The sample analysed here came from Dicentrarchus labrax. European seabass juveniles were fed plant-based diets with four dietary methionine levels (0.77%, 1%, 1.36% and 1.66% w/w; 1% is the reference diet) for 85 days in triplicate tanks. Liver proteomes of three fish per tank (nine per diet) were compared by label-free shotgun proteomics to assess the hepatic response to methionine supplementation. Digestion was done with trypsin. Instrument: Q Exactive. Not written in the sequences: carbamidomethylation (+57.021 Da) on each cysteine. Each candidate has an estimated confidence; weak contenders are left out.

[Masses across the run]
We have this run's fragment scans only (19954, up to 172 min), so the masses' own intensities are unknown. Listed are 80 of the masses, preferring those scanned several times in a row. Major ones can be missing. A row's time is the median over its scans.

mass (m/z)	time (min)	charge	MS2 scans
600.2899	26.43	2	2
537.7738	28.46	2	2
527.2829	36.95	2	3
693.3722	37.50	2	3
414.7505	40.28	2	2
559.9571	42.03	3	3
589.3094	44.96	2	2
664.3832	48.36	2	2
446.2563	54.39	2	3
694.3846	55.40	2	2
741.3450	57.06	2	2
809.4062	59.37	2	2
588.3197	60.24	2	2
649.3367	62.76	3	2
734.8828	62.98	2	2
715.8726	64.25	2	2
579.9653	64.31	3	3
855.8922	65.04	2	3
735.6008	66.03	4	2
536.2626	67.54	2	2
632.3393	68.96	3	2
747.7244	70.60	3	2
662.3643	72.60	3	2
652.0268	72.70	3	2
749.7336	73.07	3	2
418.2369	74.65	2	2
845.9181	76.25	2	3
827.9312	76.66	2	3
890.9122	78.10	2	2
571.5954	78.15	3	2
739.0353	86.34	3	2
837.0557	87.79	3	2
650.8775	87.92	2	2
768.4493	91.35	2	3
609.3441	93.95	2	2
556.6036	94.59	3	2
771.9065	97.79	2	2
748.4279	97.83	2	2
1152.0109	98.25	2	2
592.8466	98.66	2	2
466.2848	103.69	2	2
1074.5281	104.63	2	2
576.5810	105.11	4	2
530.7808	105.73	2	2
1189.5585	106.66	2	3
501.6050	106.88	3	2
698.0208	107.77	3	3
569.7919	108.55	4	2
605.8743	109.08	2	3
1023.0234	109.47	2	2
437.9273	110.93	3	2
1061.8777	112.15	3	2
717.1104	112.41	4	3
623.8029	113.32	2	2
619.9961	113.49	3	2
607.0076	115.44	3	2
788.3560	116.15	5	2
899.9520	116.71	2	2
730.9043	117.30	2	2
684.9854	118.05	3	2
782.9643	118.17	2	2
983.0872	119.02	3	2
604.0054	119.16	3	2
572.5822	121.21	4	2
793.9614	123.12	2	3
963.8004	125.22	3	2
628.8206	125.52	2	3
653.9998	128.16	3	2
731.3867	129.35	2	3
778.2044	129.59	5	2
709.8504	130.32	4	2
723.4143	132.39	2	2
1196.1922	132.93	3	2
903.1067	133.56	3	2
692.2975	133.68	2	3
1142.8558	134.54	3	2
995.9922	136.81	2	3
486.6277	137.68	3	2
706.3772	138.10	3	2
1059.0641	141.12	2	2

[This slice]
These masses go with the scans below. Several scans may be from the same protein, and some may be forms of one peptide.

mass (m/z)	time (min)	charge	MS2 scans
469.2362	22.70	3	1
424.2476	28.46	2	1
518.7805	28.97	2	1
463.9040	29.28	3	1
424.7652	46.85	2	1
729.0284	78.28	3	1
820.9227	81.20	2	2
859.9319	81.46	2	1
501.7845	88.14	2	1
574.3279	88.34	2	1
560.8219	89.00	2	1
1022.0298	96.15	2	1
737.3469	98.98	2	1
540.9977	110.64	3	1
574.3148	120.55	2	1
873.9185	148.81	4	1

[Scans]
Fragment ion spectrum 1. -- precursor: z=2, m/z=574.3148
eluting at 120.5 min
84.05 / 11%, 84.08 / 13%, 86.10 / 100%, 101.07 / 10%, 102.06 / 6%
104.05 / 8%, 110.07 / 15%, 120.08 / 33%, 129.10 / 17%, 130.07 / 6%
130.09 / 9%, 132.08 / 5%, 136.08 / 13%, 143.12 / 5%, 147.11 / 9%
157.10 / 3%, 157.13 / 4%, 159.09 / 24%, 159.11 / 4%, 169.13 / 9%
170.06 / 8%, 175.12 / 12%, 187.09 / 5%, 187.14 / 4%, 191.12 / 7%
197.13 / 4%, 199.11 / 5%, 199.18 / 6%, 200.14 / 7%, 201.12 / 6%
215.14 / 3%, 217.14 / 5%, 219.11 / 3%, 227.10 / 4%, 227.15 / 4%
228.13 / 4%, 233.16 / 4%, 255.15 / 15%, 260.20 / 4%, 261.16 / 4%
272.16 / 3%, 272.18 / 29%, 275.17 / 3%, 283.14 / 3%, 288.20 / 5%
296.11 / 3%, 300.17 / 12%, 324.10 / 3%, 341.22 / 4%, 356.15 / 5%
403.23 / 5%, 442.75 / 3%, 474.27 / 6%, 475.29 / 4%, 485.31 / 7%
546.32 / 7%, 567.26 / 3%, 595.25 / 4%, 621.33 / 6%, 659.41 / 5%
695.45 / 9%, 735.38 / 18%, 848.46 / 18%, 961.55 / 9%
Annotated peaks:
175.12 → y1 +R
403.23 → y3 +VE
474.27 → y4 +A
621.33 → y5 +F
735.38 → y6 +N
848.46 → y7 +L
961.55 → y8 +L
300.17 → b2 +WL
272.18 → a2
191.12 → int FA-CO
219.11 → int FA
228.13 → int LN
341.22 → int LLN
84.05 → imm(E-H2O)
86.10 → imm(L/I)
102.06 → imm(E)
120.08 → imm(F)
159.09 → imm(W)
Leading candidate: WLLNFAVER
How sure: very high, 99%
Protein: Long-chain-fatty-acid--CoA ligase (acsl5, A0A8C4NNM3)

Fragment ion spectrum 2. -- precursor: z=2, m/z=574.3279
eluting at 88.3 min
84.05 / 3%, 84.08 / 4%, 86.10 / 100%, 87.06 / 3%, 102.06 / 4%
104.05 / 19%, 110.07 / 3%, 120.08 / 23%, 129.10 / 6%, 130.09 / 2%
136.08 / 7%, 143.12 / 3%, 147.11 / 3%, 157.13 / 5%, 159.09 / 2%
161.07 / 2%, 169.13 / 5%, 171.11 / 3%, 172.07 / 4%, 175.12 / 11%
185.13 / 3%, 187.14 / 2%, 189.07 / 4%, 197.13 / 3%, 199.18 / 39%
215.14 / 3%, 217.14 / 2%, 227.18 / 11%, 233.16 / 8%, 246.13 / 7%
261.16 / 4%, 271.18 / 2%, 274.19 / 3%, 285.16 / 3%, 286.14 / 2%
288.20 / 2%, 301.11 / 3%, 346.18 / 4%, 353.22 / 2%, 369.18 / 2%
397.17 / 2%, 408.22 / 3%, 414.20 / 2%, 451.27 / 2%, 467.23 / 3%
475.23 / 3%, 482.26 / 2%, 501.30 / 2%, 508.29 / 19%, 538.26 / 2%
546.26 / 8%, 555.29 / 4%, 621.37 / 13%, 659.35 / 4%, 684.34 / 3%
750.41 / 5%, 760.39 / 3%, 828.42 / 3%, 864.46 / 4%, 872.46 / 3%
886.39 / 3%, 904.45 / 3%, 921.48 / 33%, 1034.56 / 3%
Annotated peaks:
175.12 → y1 +R
288.20 → y2 +L
451.27 → y3 +Y
508.29 → y4 +G
621.37 → y5 +L
750.41 → y6 +E
864.46 → y7 +N
921.48 → y8 +G
1034.56 → y9 +L
227.18 → b2 +LL
271.18 → y2-NH3
904.45 → y8-NH3
199.18 → a2
143.12 → int LG-CO
171.11 → int LG
172.07 → int GN
285.16 → int LGN
301.11 → int GNE
414.20 → int LGNE
84.05 → imm(E-H2O)
86.10 → imm(L/I)
87.06 → imm(N)
102.06 → imm(E)
136.08 → imm(Y)
Leading candidate: LLGNELGYLR
How sure: very high, 99%
Protein: Vitellogenin domain-containing protein (apobb.1, A0A8C4GX89)

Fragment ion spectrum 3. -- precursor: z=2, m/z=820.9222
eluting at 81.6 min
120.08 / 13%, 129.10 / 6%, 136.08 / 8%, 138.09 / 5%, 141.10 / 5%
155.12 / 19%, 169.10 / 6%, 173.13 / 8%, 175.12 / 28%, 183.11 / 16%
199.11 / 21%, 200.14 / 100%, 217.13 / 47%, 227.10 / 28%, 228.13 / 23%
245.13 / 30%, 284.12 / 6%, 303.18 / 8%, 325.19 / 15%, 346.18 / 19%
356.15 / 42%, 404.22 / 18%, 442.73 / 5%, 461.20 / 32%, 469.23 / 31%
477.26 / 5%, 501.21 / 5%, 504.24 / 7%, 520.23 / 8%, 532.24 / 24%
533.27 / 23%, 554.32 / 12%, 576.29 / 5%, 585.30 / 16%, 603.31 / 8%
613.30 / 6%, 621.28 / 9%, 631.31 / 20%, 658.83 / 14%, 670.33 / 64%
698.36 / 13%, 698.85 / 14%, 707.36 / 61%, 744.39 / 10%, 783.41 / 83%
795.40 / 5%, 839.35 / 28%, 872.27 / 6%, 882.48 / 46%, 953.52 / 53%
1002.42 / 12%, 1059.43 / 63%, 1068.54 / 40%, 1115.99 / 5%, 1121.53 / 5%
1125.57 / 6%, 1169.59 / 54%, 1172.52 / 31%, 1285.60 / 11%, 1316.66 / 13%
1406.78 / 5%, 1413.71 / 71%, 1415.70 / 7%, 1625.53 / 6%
Annotated peaks:
175.12 → y1 +R
303.18 → y2 +Q
404.22 → y3 +T
533.27 → y4 +E
670.33 → y5 +H
783.41 → y6 +I
882.48 → y7 +V
953.52 → y8 +A
477.26 → y8 2+
1068.54 → y9 +D
1169.59 → y10 +T
585.30 → y10 2+
1316.66 → y11 +F
658.83 → y11 2+
1413.71 → y12 +P
707.36 → y12 2+
228.13 → b2 +NL
325.19 → b3 +P
576.29 → y10-H2O 2+
698.36 → y12-H2O 2+
200.14 → a2
217.13 → int PF-CO
245.13 → int PF
346.18 → int PFT
461.20 → int PFTD
532.24 → int PFTDA
631.31 → int PFTDAV
120.08 → imm(F)
698.85 → y12-H2O 2+ isotope
Leading candidate: NLPFTDAVIHETQR
How sure: very high, 99%
Protein: Cytochrome P450 2K1 (A0A8C4HX89)

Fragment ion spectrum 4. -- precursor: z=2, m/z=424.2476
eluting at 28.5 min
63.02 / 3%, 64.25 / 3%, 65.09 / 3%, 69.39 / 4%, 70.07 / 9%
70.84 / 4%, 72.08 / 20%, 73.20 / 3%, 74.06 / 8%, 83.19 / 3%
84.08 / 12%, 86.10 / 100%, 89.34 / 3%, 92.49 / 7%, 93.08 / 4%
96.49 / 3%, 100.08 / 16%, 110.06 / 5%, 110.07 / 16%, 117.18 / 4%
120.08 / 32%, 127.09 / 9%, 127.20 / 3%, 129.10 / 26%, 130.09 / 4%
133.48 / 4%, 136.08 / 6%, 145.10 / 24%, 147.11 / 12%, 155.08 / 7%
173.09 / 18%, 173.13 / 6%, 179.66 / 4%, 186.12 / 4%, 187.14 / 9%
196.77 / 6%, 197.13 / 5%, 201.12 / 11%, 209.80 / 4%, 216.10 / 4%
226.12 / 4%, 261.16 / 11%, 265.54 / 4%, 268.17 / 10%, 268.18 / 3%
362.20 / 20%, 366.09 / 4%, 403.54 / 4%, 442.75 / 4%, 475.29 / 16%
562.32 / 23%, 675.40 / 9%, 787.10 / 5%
Annotated peaks:
147.11 → y1 +K
261.16 → y2 +N
362.20 → y3 +T
475.29 → y4 +I
562.32 → y5 +S
675.40 → y6 +L
173.09 → b2 +AT
129.10 → y1-H2O
130.09 → y1-NH3
155.08 → b2-H2O
268.17 → b3-H2O
145.10 → a2
173.13 → int LS-CO
201.12 → int LS
216.10 → int TN
74.06 → imm(T)
84.08 → imm(K-NH3)
86.10 → imm(L/I)
Leading candidate: ATLSITNK
How sure: very high, 99%
Protein: Vitellogenin domain-containing protein (apobb.1, A0A8C4GX89)

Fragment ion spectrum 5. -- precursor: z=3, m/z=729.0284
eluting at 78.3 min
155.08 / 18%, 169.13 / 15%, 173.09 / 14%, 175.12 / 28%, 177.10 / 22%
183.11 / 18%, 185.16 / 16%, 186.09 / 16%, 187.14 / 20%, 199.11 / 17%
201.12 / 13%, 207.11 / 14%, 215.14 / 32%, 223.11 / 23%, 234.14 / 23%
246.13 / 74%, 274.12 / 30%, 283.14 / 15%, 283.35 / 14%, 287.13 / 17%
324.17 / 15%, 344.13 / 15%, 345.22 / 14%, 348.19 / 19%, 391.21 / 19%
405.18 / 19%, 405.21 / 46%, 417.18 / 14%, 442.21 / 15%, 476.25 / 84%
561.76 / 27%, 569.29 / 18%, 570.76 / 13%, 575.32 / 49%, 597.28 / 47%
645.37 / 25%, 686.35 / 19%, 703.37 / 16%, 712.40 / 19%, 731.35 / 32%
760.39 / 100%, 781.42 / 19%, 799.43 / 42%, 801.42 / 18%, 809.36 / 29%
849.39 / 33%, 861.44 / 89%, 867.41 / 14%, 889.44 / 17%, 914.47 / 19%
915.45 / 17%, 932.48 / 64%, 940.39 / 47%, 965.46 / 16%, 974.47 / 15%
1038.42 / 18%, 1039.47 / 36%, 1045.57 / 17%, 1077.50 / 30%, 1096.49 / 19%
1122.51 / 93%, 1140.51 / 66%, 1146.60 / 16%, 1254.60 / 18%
Annotated peaks:
234.14 → y2 +SK
348.19 → y3 +N
405.21 → y4 +G
476.25 → y5 +A
575.32 → y6 +V
703.37 → y7 +Q
760.39 → y8 +G
861.44 → y9 +T
932.48 → y10 +A
1045.57 → y11 +I
1146.60 → y12 +T
274.12 → b2 +CL
597.28 → b5 +SVH
809.36 → b7 +PD
405.18 → b7 2+
940.39 → b8 +M
1039.47 → b9 +V
1140.51 → b10 +T
570.76 → b10 2+
686.35 → y7-NH3
914.47 → y10-H2O
915.45 → y10-NH3
442.21 → b4-H2O
1122.51 → b10-H2O
561.76 → b10-H2O 2+
246.13 → a2
569.29 → a5
155.08 → int AT-H2O
173.09 → int AT
183.11 → int LS-H2O
186.09 → int GQ
187.14 → int TI-CO
201.12 → int LS
215.14 → int TI
287.13 → int TGQ
324.17 → int SVH
344.13 → int PDM
Leading candidate: CLSVHPDMVTIATGQVAGNSK
How sure: very high, 99%
Protein: Echinoderm microtubule-associated protein-like 2 (eml2, A0A8C4F4L2)

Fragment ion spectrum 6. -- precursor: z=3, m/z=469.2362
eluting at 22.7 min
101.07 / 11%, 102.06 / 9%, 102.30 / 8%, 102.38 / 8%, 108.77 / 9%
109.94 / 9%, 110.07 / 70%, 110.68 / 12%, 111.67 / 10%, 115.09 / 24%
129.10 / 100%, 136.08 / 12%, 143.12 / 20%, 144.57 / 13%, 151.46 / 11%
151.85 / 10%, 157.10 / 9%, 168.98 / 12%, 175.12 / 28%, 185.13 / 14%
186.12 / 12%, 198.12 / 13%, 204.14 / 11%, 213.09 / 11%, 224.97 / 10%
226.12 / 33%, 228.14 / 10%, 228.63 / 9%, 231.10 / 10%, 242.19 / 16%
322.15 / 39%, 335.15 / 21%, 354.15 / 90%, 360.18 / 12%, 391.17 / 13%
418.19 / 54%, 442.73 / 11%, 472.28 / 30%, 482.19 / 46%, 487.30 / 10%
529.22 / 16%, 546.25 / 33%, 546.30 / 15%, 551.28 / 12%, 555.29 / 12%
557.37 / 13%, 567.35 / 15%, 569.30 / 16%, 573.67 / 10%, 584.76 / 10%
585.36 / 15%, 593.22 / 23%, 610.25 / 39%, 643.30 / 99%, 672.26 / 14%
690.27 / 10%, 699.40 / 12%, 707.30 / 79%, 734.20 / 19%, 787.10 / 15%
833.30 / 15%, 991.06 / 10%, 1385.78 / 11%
Annotated peaks:
175.12 → y1 +R
335.15 → y2 +C
482.19 → y3 +M[Oxidation]
610.25 → y4 +Q
707.30 → y5 +P
354.15 → y5 2+
242.19 → b2 +LK
472.28 → b4 +ET
585.36 → b5 +L
418.19 → y3-CH4SO
546.25 → y4-CH4SO
593.22 → y4-NH3
643.30 → y5-CH4SO
690.27 → y5-NH3
322.15 → y5-CH4SO 2+
567.35 → b5-H2O
557.37 → a5
101.07 → imm(Q)
102.06 → imm(E)
Leading candidate: LKETLNPQM[Oxidation]CR
How sure: very high, 98%
Protein: Cytochrome P450 2K1 (A0A8C4HX89)

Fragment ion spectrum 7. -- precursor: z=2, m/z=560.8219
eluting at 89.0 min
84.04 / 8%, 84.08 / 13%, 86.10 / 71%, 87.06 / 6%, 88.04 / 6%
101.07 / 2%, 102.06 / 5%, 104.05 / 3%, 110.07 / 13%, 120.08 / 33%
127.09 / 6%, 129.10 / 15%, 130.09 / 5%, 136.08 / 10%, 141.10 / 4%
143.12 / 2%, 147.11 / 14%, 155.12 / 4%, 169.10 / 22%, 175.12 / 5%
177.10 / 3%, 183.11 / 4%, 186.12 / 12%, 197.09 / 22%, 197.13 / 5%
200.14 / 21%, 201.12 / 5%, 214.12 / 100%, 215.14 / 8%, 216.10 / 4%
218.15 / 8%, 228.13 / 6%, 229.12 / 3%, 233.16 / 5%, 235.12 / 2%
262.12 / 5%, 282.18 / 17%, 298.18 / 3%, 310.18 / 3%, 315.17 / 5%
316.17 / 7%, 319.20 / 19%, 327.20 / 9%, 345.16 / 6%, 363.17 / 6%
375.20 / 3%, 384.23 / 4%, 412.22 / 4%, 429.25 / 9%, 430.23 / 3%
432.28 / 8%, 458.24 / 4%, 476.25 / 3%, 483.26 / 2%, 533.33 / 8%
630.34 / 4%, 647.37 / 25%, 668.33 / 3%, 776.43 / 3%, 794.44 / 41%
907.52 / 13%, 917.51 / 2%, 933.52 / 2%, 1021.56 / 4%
Annotated peaks:
147.11 → y1 +K
218.15 → y2 +A
319.20 → y3 +T
432.28 → y4 +L
533.33 → y5 +T
647.37 → y6 +N
794.44 → y7 +F
907.52 → y8 +I
1021.56 → y9 +N
214.12 → b2 +VN
327.20 → b3 +I
129.10 → y1-H2O
130.09 → y1-NH3
200.14 → y2-H2O
201.12 → y2-NH3
630.34 → y6-NH3
776.43 → y7-H2O
197.09 → b2-NH3
310.18 → b3-NH3
186.12 → a2
197.13 → int TL-H2O
215.14 → int TL
216.10 → int NT
228.13 → int NI
262.12 → int FN
345.16 → int FNT-H2O
363.17 → int FNT
375.20 → int NIF
430.23 → int NTLT
476.25 → int IFNT
84.08 → imm(K-NH3)
86.10 → imm(L/I)
87.06 → imm(N)
120.08 → imm(F)
Leading candidate: VNIFNTLTAK
How sure: very high, 99%
Protein: Vitellogenin domain-containing protein (apobb.1, A0A8C4GX89)

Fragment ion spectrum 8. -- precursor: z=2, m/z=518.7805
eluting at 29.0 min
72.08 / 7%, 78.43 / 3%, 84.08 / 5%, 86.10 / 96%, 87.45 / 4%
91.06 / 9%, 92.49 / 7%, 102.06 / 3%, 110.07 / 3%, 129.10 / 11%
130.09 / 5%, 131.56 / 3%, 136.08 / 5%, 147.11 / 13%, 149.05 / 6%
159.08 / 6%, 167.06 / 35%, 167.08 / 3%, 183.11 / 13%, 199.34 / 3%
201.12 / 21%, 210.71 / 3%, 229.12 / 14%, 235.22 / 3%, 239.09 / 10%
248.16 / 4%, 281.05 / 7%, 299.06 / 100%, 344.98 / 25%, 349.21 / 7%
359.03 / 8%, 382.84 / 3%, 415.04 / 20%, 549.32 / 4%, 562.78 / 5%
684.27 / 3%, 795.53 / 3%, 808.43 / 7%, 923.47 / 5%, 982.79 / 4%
Annotated peaks:
147.11 → y1 +K
248.16 → y2 +T
349.21 → y3 +T
549.32 → y5 +SL
808.43 → y8 +GTT
923.47 → y9 +D
229.12 → b2 +LD
129.10 → y1-H2O
130.09 → y1-NH3
201.12 → a2
84.08 → imm(K-NH3)
86.10 → imm(L/I)
Leading candidate: LDGTTSLTTK
How sure: very high, 99%
Protein: Vitellogenin domain-containing protein (apobb.1, A0A8C4GX89)

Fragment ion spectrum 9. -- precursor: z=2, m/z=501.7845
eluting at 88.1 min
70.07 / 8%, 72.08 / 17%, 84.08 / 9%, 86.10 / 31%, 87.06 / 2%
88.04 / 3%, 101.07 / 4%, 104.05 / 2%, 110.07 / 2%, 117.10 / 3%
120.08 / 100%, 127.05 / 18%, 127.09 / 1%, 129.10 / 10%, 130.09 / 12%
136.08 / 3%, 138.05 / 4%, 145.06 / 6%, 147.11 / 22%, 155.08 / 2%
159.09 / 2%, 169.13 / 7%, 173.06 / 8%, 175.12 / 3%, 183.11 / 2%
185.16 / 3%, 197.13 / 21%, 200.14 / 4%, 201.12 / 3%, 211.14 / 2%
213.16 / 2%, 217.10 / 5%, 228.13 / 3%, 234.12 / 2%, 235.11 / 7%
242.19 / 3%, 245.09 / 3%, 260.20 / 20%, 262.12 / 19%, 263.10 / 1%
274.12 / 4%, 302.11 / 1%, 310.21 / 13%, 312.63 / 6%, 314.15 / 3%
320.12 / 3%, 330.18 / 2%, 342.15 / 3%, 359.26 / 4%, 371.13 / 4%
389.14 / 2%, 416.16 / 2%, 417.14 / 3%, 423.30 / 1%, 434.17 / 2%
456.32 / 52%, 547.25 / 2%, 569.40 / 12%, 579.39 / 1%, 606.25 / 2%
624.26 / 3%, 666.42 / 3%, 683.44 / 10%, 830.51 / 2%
Annotated peaks:
147.11 → y1 +K
260.20 → y2 +I
359.26 → y3 +V
456.32 → y4 +P
569.40 → y5 +I
683.44 → y6 +N
830.51 → y7 +F
173.06 → b2 +GD
320.12 → b3 +F
434.17 → b4 +N
547.25 → b5 +I
129.10 → y1-H2O
130.09 → y1-NH3
242.19 → y2-H2O
666.42 → y6-NH3
302.11 → b3-H2O
416.16 → b4-H2O
417.14 → b4-NH3
145.06 → a2
169.13 → int PV-CO
185.16 → int VI-CO
197.13 → int PV
200.14 → int NI-CO
211.14 → int IP
213.16 → int VI
228.13 → int NI
234.12 → int FN-CO
235.11 → int DF-CO
262.12 → int FN
263.10 → int DF
310.21 → int IPV
423.30 → int IPVI
70.07 → imm(P)
72.08 → imm(V)
84.08 → imm(K-NH3)
86.10 → imm(L/I)
87.06 → imm(N)
88.04 → imm(D)
120.08 → imm(F)
Leading candidate: GDFNIPVIK
How sure: very high, 99%
Protein: Vitellogenin domain-containing protein (apobb.1, A0A8C4GX89)

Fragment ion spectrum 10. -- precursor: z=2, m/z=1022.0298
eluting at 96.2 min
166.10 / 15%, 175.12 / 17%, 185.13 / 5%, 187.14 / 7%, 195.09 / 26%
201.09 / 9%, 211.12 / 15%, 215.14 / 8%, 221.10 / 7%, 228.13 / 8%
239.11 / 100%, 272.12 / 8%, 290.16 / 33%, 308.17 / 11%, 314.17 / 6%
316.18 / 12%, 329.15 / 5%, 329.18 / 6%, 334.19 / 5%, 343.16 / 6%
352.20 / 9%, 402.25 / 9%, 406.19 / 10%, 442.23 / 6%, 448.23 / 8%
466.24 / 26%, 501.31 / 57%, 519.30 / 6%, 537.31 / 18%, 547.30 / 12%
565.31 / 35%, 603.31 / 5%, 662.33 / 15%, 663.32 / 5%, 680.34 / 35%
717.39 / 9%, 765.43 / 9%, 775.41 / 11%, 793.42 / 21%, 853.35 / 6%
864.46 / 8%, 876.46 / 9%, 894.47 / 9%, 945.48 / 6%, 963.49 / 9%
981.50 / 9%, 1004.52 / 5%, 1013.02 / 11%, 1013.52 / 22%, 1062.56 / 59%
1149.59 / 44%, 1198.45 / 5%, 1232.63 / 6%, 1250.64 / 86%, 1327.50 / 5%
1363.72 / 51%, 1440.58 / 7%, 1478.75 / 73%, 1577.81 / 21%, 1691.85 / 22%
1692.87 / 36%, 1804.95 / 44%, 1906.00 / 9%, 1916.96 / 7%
Annotated peaks:
175.12 → y1 +R
402.25 → y3 +NL
501.31 → y4 +V
717.39 → y6 +TD
864.46 → y7 +F
1062.56 → y9 +PT
1149.59 → y10 +S
1250.64 → y11 +T
1363.72 → y12 +I
1478.75 → y13 +D
1577.81 → y14 +V
1691.85 → y15 +N
1804.95 → y16 +L
1906.00 → y17 +T
239.11 → b2 +HT
352.20 → b3 +L
466.24 → b4 +N
565.31 → b5 +V
680.34 → b6 +D
793.42 → b7 +I
894.47 → b8 +T
981.50 → b9 +S
1232.63 → y11-H2O
221.10 → b2-H2O
334.19 → b3-H2O
448.23 → b4-H2O
547.30 → b5-H2O
662.33 → b6-H2O
775.41 → b7-H2O
876.46 → b8-H2O
963.49 → b9-H2O
211.12 → a2
537.31 → a5
765.43 → a7
1013.02 → prec-H2O 2+
1013.52 → prec-NH3 2+
187.14 → int TL-CO
215.14 → int TL
228.13 → int LN
329.15 → int NVD
329.18 → int TLN
442.23 → int LNVD
1692.87 → y15 isotope
Leading candidate: HTLNVDITSPTFTDVNLR
How sure: very high, 99%
Protein: Vitellogenin domain-containing protein (apobb.1, A0A8C4GX89)

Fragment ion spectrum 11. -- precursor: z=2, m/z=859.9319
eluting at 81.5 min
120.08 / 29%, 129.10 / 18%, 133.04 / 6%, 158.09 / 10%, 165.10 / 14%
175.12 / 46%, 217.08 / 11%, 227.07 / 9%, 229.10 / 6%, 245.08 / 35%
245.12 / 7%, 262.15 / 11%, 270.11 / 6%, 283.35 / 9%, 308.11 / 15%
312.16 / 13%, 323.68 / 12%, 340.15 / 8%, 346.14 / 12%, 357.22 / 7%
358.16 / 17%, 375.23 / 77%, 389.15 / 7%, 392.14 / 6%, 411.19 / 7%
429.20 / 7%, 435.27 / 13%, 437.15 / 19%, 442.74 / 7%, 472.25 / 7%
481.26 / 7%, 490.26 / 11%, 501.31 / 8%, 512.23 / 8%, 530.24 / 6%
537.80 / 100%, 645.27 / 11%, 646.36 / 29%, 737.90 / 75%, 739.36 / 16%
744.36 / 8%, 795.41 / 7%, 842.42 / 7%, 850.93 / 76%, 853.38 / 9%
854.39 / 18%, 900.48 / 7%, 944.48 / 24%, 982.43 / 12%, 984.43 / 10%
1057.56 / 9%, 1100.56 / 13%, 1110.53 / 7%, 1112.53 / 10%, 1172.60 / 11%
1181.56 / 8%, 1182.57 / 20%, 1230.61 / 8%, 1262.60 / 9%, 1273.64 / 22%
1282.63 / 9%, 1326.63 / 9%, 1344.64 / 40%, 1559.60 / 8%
Annotated peaks:
175.12 → y1 +R
262.15 → y2 +S
375.23 → y3 +L
490.26 → y4 +D
646.36 → y5 +R
481.26 → y8 2+ +SLD
537.80 → y9 2+ +I
737.90 → y13 2+
795.41 → y14 2+ +D
245.08 → b2 +ED
358.16 → b3 +I
429.20 → b4 +A
530.24 → b5 +T
645.27 → b6 +D
1344.64 → b12
158.09 → y1-NH3
245.12 → y2-NH3
357.22 → y3-H2O
472.25 → y4-H2O
744.36 → y6-NH3
944.48 → y8-NH3
1057.56 → y9-NH3
1172.60 → y10-NH3
1273.64 → y11-NH3
227.07 → b2-H2O
340.15 → b3-H2O
411.19 → b4-H2O
512.23 → b5-H2O
1326.63 → b12-H2O
217.08 → a2
850.93 → prec-H2O 2+
Leading candidate: EDIATDISLDRDLSR
How sure: very high, 99%
Protein: Vitellogenin domain-containing protein (apobb.1, A0A8C4GX89)

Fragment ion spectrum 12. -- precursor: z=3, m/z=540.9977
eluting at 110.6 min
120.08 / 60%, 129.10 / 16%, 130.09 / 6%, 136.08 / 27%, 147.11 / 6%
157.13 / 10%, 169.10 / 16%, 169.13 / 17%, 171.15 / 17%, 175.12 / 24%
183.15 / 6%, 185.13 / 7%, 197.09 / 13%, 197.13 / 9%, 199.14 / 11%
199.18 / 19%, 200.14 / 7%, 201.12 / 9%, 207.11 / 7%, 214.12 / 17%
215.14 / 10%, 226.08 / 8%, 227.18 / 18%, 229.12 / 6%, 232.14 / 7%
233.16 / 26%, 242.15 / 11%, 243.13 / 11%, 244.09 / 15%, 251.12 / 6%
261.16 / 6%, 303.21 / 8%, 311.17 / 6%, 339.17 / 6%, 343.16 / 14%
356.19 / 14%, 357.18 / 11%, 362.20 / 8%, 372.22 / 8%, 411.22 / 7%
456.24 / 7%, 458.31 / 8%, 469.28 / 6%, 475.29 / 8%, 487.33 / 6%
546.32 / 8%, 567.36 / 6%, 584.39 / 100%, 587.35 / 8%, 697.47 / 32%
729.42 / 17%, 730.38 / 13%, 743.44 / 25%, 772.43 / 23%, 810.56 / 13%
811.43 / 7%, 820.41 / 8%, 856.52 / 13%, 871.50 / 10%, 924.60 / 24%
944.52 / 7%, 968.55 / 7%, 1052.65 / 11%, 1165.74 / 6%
Annotated peaks:
175.12 → y1 +R
303.21 → y2 +K
487.33 → y4 +AL
584.39 → y5 +P
697.47 → y6 +L
810.56 → y7 +I
924.60 → y8 +N
1052.65 → y9 +Q
1165.74 → y10 +L
214.12 → b2 +VN
343.16 → b3 +E
456.24 → b4 +I
811.43 → b7 +LQN
200.14 → y3-NH3 2+
567.36 → y5-NH3
197.09 → b2-NH3
339.17 → int NEI-H2O
356.19 → int LQN
357.18 → int NEI
469.28 → int ILQN
Leading candidate: VNEILQNILPALKR
How sure: very high, 99%
Protein: Vitellogenin domain-containing protein (apobb.1, A0A8C4GX89)

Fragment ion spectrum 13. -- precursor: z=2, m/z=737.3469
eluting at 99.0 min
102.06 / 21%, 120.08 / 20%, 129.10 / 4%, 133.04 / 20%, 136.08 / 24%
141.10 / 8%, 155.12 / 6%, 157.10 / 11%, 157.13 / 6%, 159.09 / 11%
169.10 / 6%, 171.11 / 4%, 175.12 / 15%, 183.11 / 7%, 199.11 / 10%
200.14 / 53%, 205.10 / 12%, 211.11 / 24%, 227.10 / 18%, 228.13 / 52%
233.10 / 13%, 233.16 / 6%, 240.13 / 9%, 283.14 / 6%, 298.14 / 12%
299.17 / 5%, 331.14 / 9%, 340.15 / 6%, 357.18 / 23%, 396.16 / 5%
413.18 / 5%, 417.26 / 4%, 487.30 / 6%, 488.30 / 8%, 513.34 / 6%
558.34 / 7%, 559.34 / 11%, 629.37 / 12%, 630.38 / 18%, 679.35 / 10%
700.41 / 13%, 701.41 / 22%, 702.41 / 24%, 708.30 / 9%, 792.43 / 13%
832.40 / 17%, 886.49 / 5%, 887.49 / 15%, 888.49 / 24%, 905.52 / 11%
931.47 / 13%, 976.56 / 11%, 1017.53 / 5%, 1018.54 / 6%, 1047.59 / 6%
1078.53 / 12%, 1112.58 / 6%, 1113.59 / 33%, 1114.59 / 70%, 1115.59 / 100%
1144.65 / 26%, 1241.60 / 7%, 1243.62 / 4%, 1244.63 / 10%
Annotated peaks:
175.12 → y1 +R
832.40 → y7
931.47 → y8 +V
1078.53 → y9 +F
1241.60 → y10 +Y
233.10 → b2 +TM
396.16 → b3 +Y
205.10 → a2
120.08 → imm(F)
136.08 → imm(Y)
Leading candidate: TMYFVSDNMPLR
How sure: high, 90%
Protein: Vitellogenin domain-containing protein (apobb.1, A0A8C4GX89)

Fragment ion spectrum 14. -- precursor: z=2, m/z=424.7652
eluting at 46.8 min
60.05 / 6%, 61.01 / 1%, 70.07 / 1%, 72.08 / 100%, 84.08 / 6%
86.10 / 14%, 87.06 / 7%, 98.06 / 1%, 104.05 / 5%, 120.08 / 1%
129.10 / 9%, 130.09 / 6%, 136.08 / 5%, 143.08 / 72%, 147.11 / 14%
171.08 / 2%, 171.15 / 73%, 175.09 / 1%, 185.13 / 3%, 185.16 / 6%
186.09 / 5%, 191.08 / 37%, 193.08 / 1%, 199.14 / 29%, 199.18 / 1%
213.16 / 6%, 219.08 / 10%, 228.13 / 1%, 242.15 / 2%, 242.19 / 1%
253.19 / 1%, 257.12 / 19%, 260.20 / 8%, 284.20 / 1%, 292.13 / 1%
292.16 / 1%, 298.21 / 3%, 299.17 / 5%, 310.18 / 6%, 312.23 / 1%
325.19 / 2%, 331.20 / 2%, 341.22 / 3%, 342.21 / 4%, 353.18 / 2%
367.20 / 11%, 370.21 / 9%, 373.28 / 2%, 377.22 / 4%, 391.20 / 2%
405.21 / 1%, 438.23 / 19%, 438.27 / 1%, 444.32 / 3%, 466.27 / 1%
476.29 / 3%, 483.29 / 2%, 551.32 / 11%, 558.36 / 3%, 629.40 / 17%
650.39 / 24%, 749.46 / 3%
Annotated peaks:
147.11 → y1 +K
310.18 → y2 +Y
367.20 → y3 +G
438.23 → y4 +A
551.32 → y5 +L
650.39 → y6 +V
749.46 → y7 +V
199.14 → b2 +VV
298.21 → b3 +V
129.10 → y1-H2O
130.09 → y1-NH3
292.16 → y2-H2O
171.15 → a2
185.13 → int LA
185.16 → int VL-CO
213.16 → int VL
242.15 → int LAG
284.20 → int VLA
292.13 → int AGY
312.23 → int VVL
341.22 → int VLAG
405.21 → int LAGY
72.08 → imm(V)
84.08 → imm(K-NH3)
86.10 → imm(L/I)
136.08 → imm(Y)
Leading candidate: VVVLAGYK
How sure: very high, 99%
Protein: Cytochrome P450 2K1 (A0A8C4HX89)

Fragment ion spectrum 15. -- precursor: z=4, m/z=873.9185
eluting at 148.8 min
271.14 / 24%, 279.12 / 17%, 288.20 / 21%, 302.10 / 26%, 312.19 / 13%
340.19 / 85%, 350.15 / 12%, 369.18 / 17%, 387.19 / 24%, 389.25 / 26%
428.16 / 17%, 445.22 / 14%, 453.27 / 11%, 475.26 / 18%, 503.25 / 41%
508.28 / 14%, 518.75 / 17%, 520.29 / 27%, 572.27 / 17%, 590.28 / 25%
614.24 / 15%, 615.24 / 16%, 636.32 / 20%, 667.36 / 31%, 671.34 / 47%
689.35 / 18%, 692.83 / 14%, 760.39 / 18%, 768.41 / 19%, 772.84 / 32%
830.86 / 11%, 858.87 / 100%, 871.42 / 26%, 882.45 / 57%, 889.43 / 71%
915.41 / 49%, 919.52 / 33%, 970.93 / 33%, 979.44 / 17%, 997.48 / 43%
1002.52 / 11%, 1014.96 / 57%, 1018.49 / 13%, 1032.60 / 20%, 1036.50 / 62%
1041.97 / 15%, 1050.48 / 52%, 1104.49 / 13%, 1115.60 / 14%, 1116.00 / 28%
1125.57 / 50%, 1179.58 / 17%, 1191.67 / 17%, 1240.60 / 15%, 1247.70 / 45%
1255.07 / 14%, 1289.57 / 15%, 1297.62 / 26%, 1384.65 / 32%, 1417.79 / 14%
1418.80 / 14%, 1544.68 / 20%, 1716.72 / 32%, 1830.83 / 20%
Annotated peaks:
288.20 → y2 +LR
389.25 → y3 +T
520.29 → y4 +M
667.36 → y5 +F
768.41 → y6 +T
882.45 → y7 +N
997.48 → y8 +D
1125.57 → y9 +K
1240.60 → y10 +D
1297.62 → y11 +G
1384.65 → y12 +S
692.83 → y12 2+
1544.68 → y13 +C
772.84 → y13 2+
1716.72 → y15 +GD
858.87 → y15 2+
915.41 → y16 2+ +L
979.44 → y17 2+ +Q
1014.96 → y18 2+ +A
1050.48 → y19 2+ +A
1116.00 → y20 2+ +M
1289.57 → y23 2+ +AEF
453.27 → b4
1115.60 → b10
970.93 → y17-NH3 2+
1041.97 → y19-NH3 2+
271.14 → int AAQ
279.12 → int FM
340.19 → int IPE
350.15 → int FMA
387.19 → int SVAE
503.25 → int PEIY
590.28 → int PEIYS
689.35 → int PEIYSV
Leading candidate: LIPEIYSVAEFMAAQLGDCSGDKDNTFMTLR
How sure: very high, 99%
Protein: Vitellogenin domain-containing protein (apobb.1, A0A8C4GX89)

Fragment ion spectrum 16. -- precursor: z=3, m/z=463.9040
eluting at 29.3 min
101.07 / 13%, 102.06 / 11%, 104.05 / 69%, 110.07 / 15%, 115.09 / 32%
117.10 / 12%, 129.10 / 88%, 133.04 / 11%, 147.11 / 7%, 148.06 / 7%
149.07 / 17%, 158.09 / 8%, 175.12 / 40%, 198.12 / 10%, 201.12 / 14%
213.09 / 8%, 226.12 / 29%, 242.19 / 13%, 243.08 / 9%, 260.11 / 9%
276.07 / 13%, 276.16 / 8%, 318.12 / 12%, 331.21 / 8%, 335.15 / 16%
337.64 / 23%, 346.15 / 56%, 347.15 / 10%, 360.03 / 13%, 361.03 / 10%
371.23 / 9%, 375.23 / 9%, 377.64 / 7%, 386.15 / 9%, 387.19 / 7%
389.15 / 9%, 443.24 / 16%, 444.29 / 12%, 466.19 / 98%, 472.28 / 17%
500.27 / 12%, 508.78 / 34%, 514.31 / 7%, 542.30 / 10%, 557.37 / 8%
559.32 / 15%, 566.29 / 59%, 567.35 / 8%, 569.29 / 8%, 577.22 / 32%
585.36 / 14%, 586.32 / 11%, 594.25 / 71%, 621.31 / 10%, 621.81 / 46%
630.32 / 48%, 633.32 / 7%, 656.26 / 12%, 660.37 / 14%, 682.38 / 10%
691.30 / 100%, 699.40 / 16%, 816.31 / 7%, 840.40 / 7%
Against scan 6, this peptide measures about 16.00 Da lighter. Recurring here: scan 6's b2, b4, b5, y1 and y2. Moved by the same mass, divided by the ion's charge: scan 6's y3 to 466.19, y4 to 594.25, y5 to 691.30, y5 2+ to 346.15.
Annotated peaks:
175.12 → y1 +R
335.15 → y2 +C
466.19 → y3 +M
594.25 → y4 +Q
691.30 → y5 +P
346.15 → y5 2+
242.19 → b2 +LK
371.23 → b3 +E
472.28 → b4 +T
585.36 → b5 +L
699.40 → b6 +N
158.09 → y1-NH3
318.12 → y2-NH3
577.22 → y4-NH3
337.64 → y5-NH3 2+
567.35 → b5-H2O
682.38 → b6-NH3
557.37 → a5
198.12 → int PQ-CO
226.12 → int PQ
260.11 → int QM
101.07 → imm(Q)
102.06 → imm(E)
104.05 → imm(M)
133.04 → imm(C(cam))
Leading candidate: LKETLNPQMCR
How sure: very high, 98%
Protein: Cytochrome P450 2K1 (A0A8C4HX89)

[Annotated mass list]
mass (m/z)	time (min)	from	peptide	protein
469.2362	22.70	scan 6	LKETLNPQM[Oxidation]CR	Cytochrome P450 2K1 (A0A8C4HX89)
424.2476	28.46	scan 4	ATLSITNK	apobb.1
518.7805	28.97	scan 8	LDGTTSLTTK	apobb.1
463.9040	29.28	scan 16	LKETLNPQMCR	Cytochrome P450 2K1 (A0A8C4HX89)
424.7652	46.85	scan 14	VVVLAGYK	Cytochrome P450 2K1 (A0A8C4HX89)
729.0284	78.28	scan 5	CLSVHPDMVTIATGQVAGNSK	eml2
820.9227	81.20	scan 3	NLPFTDAVIHETQR	Cytochrome P450 2K1 (A0A8C4HX89)
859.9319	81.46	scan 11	EDIATDISLDRDLSR	apobb.1
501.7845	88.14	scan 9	GDFNIPVIK	apobb.1
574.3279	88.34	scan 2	LLGNELGYLR	apobb.1
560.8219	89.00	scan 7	VNIFNTLTAK	apobb.1
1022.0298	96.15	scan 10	HTLNVDITSPTFTDVNLR	apobb.1
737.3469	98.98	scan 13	TMYFVSDNMPLR	apobb.1
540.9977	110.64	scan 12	VNEILQNILPALKR	apobb.1
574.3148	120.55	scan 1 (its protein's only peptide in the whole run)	WLLNFAVER	acsl5 (rests on one peptide)
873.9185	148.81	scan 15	LIPEIYSVAEFMAAQLGDCSGDKDNTFMTLR	apobb.1

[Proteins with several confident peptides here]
- Scans 2, 4, 7, 8, 9, 10, 11, 12, 13 and 15: 10 peptides of Vitellogenin domain-containing protein (apobb.1, A0A8C4GX89). These scans cover residues 182-196, 443-473, 687-712, 752-761, 1630-1637, 2880-2889, 3066-3075, 3149-3157 and 3418-3435 of its 3807 residues.
- Scans 3, 6, 14 and 16: 3 peptides of Cytochrome P450 2K1 (A0A8C4HX89). These scans cover residues 87-94, 263-273 and 357-370 of its 504 residues.